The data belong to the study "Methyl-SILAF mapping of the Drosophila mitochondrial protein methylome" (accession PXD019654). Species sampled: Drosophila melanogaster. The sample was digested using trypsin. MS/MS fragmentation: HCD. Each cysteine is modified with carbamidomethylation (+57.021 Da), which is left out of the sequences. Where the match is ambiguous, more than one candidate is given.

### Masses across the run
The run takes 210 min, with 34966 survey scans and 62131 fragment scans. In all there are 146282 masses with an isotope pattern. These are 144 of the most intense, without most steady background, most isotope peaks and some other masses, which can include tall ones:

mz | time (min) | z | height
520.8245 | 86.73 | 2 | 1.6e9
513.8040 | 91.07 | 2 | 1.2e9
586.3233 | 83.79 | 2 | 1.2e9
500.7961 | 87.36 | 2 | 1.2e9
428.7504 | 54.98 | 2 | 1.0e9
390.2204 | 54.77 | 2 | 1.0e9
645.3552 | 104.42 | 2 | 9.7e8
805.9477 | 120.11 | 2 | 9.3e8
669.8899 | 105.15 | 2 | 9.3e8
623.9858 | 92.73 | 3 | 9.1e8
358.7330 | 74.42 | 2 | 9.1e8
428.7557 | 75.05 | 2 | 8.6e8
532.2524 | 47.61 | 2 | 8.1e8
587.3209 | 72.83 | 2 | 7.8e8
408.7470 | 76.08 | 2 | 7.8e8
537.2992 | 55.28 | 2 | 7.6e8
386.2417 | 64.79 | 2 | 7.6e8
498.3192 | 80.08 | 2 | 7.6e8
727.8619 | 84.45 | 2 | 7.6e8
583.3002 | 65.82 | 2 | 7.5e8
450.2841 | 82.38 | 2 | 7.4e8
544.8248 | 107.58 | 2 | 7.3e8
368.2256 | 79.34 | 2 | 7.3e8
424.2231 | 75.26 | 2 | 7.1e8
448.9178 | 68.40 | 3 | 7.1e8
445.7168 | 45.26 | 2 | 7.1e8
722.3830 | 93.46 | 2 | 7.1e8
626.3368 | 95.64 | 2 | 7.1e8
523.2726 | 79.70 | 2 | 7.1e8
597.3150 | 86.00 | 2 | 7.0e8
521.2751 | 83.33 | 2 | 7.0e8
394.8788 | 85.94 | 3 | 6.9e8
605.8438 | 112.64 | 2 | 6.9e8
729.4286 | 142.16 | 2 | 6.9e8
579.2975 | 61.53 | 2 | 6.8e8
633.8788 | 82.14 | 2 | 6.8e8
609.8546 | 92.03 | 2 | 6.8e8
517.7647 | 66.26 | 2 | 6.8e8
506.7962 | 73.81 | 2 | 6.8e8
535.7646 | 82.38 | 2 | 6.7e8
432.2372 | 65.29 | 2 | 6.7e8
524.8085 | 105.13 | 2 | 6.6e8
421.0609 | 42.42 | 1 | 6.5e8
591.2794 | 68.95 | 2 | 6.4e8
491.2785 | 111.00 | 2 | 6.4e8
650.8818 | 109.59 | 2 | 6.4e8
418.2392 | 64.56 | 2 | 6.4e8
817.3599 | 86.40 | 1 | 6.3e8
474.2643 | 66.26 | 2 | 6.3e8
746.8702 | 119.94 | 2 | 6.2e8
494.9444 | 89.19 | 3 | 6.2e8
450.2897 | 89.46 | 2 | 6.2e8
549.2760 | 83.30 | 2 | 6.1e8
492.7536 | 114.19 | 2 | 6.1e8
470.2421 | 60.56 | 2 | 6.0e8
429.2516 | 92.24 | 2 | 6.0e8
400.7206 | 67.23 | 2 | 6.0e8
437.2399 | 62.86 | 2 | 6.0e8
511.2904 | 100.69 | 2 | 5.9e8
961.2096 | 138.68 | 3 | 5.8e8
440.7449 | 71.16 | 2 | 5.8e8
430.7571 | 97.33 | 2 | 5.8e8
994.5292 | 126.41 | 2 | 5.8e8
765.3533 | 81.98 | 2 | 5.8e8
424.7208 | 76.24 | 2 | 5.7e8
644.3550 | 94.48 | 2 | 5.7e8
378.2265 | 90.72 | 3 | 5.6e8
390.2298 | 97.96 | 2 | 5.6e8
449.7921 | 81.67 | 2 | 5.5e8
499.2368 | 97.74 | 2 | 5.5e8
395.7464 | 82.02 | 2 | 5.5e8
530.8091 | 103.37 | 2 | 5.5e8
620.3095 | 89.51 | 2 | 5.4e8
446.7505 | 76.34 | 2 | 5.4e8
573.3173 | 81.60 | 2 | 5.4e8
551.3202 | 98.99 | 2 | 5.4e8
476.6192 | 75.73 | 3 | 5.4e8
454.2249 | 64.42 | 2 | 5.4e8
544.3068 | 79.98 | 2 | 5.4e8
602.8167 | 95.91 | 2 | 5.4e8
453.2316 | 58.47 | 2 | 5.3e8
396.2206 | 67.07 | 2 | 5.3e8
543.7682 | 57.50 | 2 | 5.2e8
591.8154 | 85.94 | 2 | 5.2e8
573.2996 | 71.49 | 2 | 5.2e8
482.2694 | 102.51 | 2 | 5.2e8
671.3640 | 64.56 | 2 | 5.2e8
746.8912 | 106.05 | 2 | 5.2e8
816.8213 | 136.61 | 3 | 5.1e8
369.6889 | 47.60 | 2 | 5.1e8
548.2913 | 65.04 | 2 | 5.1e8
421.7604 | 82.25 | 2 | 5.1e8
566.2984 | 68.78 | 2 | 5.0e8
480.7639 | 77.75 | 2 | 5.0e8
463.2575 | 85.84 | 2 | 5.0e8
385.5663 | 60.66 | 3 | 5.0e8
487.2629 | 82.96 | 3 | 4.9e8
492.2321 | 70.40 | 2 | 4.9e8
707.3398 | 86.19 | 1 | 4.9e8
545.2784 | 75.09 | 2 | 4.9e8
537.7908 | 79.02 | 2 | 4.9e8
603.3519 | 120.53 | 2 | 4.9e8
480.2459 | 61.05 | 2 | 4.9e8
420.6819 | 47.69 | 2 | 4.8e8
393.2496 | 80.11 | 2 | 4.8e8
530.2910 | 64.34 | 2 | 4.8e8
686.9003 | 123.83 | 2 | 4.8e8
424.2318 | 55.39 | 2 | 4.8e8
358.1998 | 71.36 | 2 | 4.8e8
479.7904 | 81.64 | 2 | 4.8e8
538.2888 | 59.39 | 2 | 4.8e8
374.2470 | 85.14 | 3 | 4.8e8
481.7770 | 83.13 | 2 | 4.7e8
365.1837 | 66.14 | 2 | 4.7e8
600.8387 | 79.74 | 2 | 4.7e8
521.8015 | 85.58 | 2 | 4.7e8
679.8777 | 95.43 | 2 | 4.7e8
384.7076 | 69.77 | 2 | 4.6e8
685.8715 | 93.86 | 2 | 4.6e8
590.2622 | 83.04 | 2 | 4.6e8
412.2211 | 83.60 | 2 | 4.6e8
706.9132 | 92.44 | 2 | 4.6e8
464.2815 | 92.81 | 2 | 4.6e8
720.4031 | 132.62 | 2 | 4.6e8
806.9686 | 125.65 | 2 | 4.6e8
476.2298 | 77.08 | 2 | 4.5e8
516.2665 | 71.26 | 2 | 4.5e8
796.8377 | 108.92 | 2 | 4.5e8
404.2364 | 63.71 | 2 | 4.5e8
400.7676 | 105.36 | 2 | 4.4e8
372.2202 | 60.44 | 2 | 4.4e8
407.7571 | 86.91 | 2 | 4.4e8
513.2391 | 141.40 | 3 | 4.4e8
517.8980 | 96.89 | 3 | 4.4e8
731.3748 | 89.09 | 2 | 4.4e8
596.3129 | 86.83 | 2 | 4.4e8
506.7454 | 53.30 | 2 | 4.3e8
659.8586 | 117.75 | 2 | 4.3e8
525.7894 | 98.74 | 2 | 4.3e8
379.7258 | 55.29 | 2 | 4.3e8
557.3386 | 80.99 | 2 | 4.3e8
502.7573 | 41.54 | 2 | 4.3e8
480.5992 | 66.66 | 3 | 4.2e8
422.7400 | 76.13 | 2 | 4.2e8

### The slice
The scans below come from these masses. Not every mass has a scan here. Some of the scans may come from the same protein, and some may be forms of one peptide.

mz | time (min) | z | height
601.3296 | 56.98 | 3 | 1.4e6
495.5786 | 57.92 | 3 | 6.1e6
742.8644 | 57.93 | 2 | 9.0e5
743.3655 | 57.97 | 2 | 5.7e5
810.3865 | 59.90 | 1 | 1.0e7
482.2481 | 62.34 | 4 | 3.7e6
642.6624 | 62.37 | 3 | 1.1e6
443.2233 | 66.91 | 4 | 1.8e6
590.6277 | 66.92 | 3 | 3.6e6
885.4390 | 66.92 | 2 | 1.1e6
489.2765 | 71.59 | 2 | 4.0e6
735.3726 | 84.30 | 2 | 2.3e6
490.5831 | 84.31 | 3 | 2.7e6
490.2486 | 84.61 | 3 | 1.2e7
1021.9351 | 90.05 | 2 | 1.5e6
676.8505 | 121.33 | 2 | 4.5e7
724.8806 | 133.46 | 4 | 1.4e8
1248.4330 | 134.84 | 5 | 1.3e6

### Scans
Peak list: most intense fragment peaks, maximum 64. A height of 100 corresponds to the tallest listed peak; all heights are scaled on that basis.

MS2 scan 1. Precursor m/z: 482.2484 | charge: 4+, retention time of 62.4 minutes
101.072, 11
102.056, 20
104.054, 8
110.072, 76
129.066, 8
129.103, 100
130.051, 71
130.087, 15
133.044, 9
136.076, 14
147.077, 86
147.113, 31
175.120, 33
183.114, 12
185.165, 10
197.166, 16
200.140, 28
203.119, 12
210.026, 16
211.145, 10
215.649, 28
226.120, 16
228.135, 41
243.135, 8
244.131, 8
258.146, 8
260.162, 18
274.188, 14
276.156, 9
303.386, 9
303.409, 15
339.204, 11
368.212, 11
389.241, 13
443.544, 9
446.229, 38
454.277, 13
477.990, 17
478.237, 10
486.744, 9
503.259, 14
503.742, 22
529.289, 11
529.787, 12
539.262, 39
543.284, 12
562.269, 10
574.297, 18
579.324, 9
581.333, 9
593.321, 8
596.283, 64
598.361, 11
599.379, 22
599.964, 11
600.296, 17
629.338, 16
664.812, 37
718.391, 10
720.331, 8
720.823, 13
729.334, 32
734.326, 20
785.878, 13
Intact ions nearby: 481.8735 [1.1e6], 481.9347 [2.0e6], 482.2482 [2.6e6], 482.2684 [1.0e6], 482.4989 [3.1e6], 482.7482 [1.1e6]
Suggested sequence: KLNIEHNADNMSEVRR (high)
Assigned peaks: {"immonium E": 102.056, "immonium M": 104.054, "immonium H": 110.072, "y1": 175.120, "y3^2": 215.649, "b3-NH3": 339.204, "b6^2": 368.212, "y11^3": 443.544, "y7^2": 446.229, "p-NH3^4": 477.990, "p-NH3^4 isotope": 478.237, "y8^2": 503.742, "y9^2": 539.262, "y14^3": 562.269, "b5-NH3": 581.333, "y10^2": 596.283, "b5": 598.361, "y15^3": 599.964, "y15^3 isotope": 600.296, "y5-NH3": 629.338, "y11^2": 664.812, "b6-NH3": 718.391, "y12-H2O^2": 720.331, "y12-NH3^2": 720.823, "y12^2": 729.334, "y13^2": 785.878}

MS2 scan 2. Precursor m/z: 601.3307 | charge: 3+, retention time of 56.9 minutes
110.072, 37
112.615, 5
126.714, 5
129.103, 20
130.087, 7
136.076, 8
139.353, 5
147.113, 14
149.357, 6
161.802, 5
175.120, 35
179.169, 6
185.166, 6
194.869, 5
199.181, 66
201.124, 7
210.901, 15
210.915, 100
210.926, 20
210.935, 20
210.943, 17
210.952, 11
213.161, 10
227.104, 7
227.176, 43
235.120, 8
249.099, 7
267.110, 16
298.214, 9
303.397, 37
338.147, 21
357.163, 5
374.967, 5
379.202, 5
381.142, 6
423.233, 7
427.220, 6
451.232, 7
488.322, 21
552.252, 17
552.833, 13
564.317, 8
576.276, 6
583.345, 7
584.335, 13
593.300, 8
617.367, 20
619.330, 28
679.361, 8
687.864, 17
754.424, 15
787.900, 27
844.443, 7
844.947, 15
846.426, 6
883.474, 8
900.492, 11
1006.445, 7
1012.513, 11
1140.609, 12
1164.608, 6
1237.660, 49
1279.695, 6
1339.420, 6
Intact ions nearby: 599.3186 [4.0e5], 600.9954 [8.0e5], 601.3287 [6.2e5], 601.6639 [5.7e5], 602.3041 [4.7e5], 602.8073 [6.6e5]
Suggested sequence: ILAEHPKEEHETVIR as its M+1 isotope (high)
Assigned peaks: {"immonium H": 110.072, "y1": 175.120, "internal VI-CO": 185.166, "a2": 199.181, "internal TV": 201.124, "internal VI": 213.161, "b2": 227.176, "internal HP": 235.120, "internal EH-H2O": 249.099, "internal EH": 267.110, "b3": 298.214, "internal AEH": 338.147, "internal LAEH": 451.232, "y4": 488.322, "b5": 564.317, "y5": 617.367, "y10^2": 619.330, "y11^2": 687.864, "y6": 754.424, "y13^2": 787.900, "y14^2": 844.443, "y14^2 isotope": 844.947, "y7": 883.474, "b8-H2O": 900.492, "y8": 1012.513, "y9": 1140.609, "y10": 1237.660}

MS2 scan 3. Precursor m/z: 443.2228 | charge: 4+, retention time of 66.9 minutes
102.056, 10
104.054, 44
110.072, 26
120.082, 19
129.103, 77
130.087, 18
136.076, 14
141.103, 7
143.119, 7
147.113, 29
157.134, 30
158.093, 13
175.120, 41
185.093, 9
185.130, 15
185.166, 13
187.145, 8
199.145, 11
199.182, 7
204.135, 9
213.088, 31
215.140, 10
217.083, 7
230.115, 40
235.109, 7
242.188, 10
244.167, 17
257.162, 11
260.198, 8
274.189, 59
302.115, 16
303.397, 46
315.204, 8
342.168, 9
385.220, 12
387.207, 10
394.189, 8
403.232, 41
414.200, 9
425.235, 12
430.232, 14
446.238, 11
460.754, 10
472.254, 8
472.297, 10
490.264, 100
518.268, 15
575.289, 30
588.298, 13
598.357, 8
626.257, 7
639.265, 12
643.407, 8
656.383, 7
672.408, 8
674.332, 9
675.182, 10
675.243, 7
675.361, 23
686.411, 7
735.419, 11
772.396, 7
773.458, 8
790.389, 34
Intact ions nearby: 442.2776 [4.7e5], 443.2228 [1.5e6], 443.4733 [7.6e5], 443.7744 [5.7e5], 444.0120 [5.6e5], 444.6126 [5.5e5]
Suggested sequence: KLNIEHNADNMSEVR (high)
Assigned peaks: {"immonium E": 102.056, "immonium M": 104.054, "immonium H": 110.072, "y1-NH3": 158.093, "y1": 175.120, "b2": 242.188, "y2-NH3": 257.162, "y2": 274.189, "y3-H2O": 385.220, "y3": 403.232, "b7^2": 425.235, "b8^2": 460.754, "y4-H2O": 472.254, "y4": 490.264, "b9^2": 518.268, "b10^2": 575.289, "b5": 598.357, "b6": 735.419}

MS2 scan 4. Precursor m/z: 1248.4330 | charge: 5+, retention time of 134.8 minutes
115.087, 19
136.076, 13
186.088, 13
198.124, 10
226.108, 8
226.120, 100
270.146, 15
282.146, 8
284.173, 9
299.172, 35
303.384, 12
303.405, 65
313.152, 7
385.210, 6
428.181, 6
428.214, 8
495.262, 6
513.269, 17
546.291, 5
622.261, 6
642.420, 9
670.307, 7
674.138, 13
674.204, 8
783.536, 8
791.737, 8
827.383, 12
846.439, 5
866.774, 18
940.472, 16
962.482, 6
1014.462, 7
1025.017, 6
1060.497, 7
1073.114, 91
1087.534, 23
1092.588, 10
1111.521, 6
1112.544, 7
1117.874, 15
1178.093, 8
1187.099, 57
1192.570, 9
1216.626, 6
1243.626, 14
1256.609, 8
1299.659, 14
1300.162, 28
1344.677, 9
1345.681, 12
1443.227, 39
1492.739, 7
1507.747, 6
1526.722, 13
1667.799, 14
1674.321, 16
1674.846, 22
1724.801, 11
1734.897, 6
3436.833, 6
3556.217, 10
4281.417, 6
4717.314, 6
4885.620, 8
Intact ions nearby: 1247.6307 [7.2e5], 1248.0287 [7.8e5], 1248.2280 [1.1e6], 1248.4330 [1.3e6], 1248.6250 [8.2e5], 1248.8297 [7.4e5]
Suggested sequence: no confident match

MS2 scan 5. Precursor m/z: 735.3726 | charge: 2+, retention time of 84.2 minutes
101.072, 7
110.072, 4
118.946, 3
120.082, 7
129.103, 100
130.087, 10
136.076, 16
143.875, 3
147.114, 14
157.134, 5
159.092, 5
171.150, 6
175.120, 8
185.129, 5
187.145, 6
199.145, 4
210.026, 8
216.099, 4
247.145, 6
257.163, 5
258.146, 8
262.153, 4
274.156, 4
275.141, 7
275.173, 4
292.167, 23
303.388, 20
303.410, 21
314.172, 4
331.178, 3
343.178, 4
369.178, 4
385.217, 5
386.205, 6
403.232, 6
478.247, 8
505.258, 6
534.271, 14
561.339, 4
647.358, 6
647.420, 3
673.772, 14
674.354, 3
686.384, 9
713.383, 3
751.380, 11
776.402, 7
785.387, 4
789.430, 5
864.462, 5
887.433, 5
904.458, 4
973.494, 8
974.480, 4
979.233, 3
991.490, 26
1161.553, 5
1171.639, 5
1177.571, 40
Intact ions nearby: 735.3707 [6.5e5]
Suggested sequence: YKWSQEIMQQK as its M+1 isotope (high)
Assigned peaks: {"immonium Q": 101.072, "y1-H2O": 129.103, "y1-NH3": 130.087, "immonium Y": 136.076, "y1": 147.114, "immonium W": 159.092, "internal SQ": 216.099, "y2-H2O": 257.163, "y2-NH3": 258.146, "b2-H2O": 274.156, "b2-NH3": 275.141, "y2": 275.173, "b2": 292.167, "y3-NH3": 386.205, "y3": 403.232, "b3": 478.247, "y4": 534.271, "y5": 647.358, "y6": 776.402, "y7-NH3": 887.433, "y7": 904.458, "y8": 991.490, "y9": 1177.571}

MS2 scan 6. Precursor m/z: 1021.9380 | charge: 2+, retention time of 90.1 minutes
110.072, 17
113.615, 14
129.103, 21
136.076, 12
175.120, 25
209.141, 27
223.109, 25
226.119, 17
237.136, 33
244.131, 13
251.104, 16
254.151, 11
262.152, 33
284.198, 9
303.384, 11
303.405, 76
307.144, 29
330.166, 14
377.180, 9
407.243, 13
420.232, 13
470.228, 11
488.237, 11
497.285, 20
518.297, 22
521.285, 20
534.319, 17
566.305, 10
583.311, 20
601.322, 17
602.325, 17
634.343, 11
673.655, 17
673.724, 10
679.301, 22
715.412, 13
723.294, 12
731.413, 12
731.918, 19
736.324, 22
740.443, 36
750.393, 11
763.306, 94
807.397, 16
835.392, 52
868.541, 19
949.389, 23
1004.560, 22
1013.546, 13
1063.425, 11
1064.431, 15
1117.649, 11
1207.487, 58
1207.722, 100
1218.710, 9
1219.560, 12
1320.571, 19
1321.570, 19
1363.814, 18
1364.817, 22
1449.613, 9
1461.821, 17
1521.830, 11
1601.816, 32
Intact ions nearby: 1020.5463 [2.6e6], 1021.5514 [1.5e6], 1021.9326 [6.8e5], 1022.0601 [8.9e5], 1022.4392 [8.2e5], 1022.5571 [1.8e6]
Suggested sequence: SYETNQLGSNWPCEDSR (high)
Assigned peaks: {"immonium Y": 136.076, "y1": 175.120, "a2": 223.109, "b2": 251.104, "y2": 262.152, "y3": 377.180, "b6": 723.294, "y6": 763.306, "y7": 949.389, "y8": 1063.425, "y10": 1207.487, "y11": 1320.571, "y11 isotope": 1321.570}
Probably mixed in: HVGLNCGVPIEKPALGINR, 2+, precursor 1022.57. Ions: b2 237.136, b4 407.243, b5 521.285, y7 740.443, y8 868.541, y11 1207.722, y13 1363.814

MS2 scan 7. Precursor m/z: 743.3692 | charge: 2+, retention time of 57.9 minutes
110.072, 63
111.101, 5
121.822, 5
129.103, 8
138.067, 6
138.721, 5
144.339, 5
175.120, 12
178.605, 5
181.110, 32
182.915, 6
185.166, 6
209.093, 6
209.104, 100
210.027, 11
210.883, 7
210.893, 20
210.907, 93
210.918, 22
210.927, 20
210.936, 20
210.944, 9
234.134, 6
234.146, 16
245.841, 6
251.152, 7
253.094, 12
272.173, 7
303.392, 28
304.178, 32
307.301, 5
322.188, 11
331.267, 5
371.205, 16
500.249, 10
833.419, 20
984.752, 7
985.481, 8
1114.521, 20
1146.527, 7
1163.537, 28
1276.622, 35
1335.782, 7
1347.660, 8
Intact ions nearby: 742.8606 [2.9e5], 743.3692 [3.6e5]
Suggested sequence: HALGGTDYGIEHSK as its M+1 isotope (high)
Assigned peaks: {"immonium H": 110.072, "y1-H2O": 129.103, "a2": 181.110, "b2": 209.104, "y2": 234.146, "b3-H2O": 304.178, "b3": 322.188, "y3": 371.205, "y4": 500.249, "y7": 833.419, "b10": 985.481, "b11": 1114.521, "y11": 1163.537, "y12": 1276.622, "y13": 1347.660}

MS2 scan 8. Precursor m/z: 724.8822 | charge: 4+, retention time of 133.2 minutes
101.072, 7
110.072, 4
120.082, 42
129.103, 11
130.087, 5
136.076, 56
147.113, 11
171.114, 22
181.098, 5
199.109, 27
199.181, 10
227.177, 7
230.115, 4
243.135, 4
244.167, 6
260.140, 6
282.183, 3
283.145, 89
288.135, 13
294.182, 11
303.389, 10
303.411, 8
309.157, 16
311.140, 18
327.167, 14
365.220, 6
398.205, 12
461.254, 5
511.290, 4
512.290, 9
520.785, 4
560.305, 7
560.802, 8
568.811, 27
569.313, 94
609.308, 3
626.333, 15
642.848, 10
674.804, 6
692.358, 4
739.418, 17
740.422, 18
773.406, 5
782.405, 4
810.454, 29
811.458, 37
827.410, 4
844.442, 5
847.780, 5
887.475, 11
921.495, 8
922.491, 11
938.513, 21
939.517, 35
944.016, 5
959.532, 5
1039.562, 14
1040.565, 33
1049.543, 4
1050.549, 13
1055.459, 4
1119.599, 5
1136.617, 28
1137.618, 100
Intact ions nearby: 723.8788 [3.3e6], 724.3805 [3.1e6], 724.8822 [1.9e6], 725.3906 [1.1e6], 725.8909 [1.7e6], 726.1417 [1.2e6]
Suggested sequence: ILEPMRLPEGDTTLQ[+0.9840]EISQQLAERK (very low); alternatively ILEPMRLPEGDTTLQEISQQLAERK as its M+1 isotope (very low)
The extra dalton could be deamidation or an isotope peak.
Assigned peaks, taking the likeliest candidate: {"immonium Q": 101.072, "y1-H2O": 129.103, "y1-NH3": 130.087, "y1": 147.113, "a2": 199.181, "b2": 227.177, "b10-NH3^2": 560.305, "b10-NH3^2 isotope": 560.802, "b10^2": 568.811, "b11^2": 626.333, "b6": 740.422, "y22^3": 847.780, "y8": 959.532, "b10-NH3": 1119.599, "b10": 1136.617}

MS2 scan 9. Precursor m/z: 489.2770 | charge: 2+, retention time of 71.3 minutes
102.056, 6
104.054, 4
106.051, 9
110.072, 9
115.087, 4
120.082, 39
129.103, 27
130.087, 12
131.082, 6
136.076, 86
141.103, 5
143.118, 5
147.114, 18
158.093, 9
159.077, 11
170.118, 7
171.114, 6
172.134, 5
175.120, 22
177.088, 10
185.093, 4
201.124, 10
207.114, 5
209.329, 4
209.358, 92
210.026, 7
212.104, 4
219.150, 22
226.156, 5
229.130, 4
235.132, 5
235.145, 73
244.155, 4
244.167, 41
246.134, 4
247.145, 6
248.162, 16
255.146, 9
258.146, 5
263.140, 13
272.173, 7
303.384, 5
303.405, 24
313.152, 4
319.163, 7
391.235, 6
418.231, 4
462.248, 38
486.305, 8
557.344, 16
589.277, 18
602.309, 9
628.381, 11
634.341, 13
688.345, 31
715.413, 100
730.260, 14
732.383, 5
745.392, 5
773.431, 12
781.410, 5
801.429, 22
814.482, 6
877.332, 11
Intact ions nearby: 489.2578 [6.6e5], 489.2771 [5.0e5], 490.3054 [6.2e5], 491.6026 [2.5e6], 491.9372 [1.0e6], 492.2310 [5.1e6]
Suggested sequence: YVSAATLPR (high)
Assigned peaks: {"immonium Y": 136.076, "y1-NH3": 158.093, "y1": 175.120, "a2": 235.145, "y2-NH3": 255.146, "internal VSA": 258.146, "b2": 263.140, "y2": 272.173, "y4": 486.305, "y5": 557.344, "y6": 628.381, "y7": 715.413, "y8": 814.482}

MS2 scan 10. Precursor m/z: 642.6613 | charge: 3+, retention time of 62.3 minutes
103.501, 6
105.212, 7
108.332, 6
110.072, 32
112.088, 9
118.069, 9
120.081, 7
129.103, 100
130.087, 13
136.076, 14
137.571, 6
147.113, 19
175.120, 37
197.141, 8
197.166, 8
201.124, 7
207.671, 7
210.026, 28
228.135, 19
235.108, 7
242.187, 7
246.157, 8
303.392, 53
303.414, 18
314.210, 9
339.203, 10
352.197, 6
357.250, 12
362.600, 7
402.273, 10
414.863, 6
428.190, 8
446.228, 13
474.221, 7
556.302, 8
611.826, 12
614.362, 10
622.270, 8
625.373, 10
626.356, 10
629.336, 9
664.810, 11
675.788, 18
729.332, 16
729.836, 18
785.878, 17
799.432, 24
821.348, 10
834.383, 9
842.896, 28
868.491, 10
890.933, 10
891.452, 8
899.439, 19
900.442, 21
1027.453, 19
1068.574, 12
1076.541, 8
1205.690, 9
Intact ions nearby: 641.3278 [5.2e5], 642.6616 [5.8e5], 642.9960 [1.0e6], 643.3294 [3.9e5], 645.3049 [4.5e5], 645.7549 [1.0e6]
Same neutral mass as scan 1, in a different charge state and at about the same time. Shared peaks include scan 1's y1, y7^2, y11^2, y12^2 and y13^2.
Suggested sequence: KLNIEHNADNMSEVRR (fairly high)
Assigned peaks: {"immonium H": 110.072, "immonium R-NH3": 112.088, "y1": 175.120, "b2": 242.187, "b3-NH3": 339.203, "y7^2": 446.228, "y5-NH3": 629.336, "y11^2": 664.810, "y12^2": 729.332, "y12^2 isotope": 729.836, "y13^2": 785.878, "y14-NH3^2": 834.383, "y14^2": 842.896, "y15-NH3^2": 890.933, "y7": 891.452, "y15^2": 899.439}

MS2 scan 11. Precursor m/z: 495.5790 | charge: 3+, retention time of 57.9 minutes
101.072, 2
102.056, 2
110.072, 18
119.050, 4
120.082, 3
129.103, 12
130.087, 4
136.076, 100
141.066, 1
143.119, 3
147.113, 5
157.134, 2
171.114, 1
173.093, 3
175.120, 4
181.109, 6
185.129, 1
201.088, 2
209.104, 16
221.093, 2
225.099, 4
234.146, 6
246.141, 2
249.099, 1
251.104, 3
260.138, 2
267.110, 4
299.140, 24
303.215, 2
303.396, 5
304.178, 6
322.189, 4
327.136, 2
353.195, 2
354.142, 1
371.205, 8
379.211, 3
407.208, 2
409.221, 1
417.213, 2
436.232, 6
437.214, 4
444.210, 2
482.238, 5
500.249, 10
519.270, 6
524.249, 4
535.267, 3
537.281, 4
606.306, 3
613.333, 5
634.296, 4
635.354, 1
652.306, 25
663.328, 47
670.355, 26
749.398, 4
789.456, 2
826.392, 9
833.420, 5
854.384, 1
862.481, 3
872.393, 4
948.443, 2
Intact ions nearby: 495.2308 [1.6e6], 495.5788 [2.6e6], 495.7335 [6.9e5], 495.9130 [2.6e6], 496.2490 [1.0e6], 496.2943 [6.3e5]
Suggested sequence: HALGGTDYGIEHSK (high)
Assigned peaks: {"immonium E": 102.056, "immonium H": 110.072, "y1-H2O": 129.103, "y1-NH3": 130.087, "immonium Y": 136.076, "internal LG-CO": 143.119, "y1": 147.113, "internal AL-CO": 157.134, "internal LG": 171.114, "a2": 181.109, "internal AL": 185.129, "b2": 209.104, "internal YG": 221.093, "internal HS": 225.099, "y2": 234.146, "internal EH-H2O": 249.099, "b6-H2O^2": 260.138, "internal EH": 267.110, "b3-H2O": 304.178, "b3": 322.189, "y3-H2O": 353.195, "internal EHS": 354.142, "y3": 371.205, "b4": 379.211, "y7^2": 417.213, "b5": 436.232, "internal GIEH": 437.214, "y4-H2O": 482.238, "y4": 500.249, "b6-H2O": 519.270, "b6": 537.281, "y5": 613.333, "b7-H2O": 634.296, "b7": 652.306, "y6": 670.355, "y7": 833.420, "b9-H2O": 854.384, "b9": 872.393, "y8": 948.443}
Probably mixed in: YYGAQTMR, 2+, precursor 495.23. Ions: y1 175.120, b2 327.136, y3 407.208, y4 535.267, y5 606.306, y6 663.328, y7 826.392

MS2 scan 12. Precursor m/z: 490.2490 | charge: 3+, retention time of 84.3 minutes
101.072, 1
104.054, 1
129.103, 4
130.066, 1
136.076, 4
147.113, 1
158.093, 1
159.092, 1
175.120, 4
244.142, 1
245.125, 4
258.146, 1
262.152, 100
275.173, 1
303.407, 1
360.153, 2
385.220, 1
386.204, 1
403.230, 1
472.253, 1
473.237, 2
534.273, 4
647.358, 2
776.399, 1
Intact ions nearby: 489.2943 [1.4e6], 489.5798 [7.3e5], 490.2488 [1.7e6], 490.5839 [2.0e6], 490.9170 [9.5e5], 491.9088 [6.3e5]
Suggested sequence: YKWSQEIMQQK (fairly high)
Assigned peaks: {"immonium Q": 101.072, "immonium M": 104.054, "y1-H2O": 129.103, "immonium Y": 136.076, "y1": 147.113, "immonium W": 159.092, "y2-NH3": 258.146, "y2": 275.173, "y3-H2O": 385.220, "y3-NH3": 386.204, "y3": 403.230, "y4": 534.273, "y5": 647.358, "y6": 776.399}

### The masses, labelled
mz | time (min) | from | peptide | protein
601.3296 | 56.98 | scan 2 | ILAEHPKEEHETVIR as its M+1 isotope | Pdp
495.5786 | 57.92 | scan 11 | HALGGTDYGIEHSK | Pdp
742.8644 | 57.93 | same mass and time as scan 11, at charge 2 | HALGGTDYGIEHSK | Pdp
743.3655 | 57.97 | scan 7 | HALGGTDYGIEHSK as its M+1 isotope | Pdp
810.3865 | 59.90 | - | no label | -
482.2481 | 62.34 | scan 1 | KLNIEHNADNMSEVRR | Pdp
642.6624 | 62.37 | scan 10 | KLNIEHNADNMSEVRR | Pdp
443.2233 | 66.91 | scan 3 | KLNIEHNADNMSEVR | Pdp
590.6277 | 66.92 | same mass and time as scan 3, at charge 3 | KLNIEHNADNMSEVR | Pdp
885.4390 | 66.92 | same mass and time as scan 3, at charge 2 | KLNIEHNADNMSEVR | Pdp
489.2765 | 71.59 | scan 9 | YVSAATLPR | Pdp
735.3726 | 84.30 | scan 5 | YKWSQEIMQQK as its M+1 isotope | Pdp
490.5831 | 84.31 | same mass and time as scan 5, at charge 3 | YKWSQEIMQQK as its M+1 isotope | Pdp
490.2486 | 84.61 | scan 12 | YKWSQEIMQQK | Pdp
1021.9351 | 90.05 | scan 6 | SYETNQLGSNWPCEDSR | Pdp
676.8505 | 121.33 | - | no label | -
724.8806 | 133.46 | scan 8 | ILEPMRLPEGDTTLQ[+0.9840]EISQQLAERK (only a guess) | Pdp, if the peptide is right
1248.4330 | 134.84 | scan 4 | no label | -

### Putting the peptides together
- Scans 1, 2, 3, 5, 6, 7, 9, 10, 11 and 12: 7 peptides of GM14286p (Pdp, Q9W3Q1). These scans cover residues 60-76, 111-119, 245-275, 294-304 and 414-427 of its 475 residues. Scan 8 may belong here too.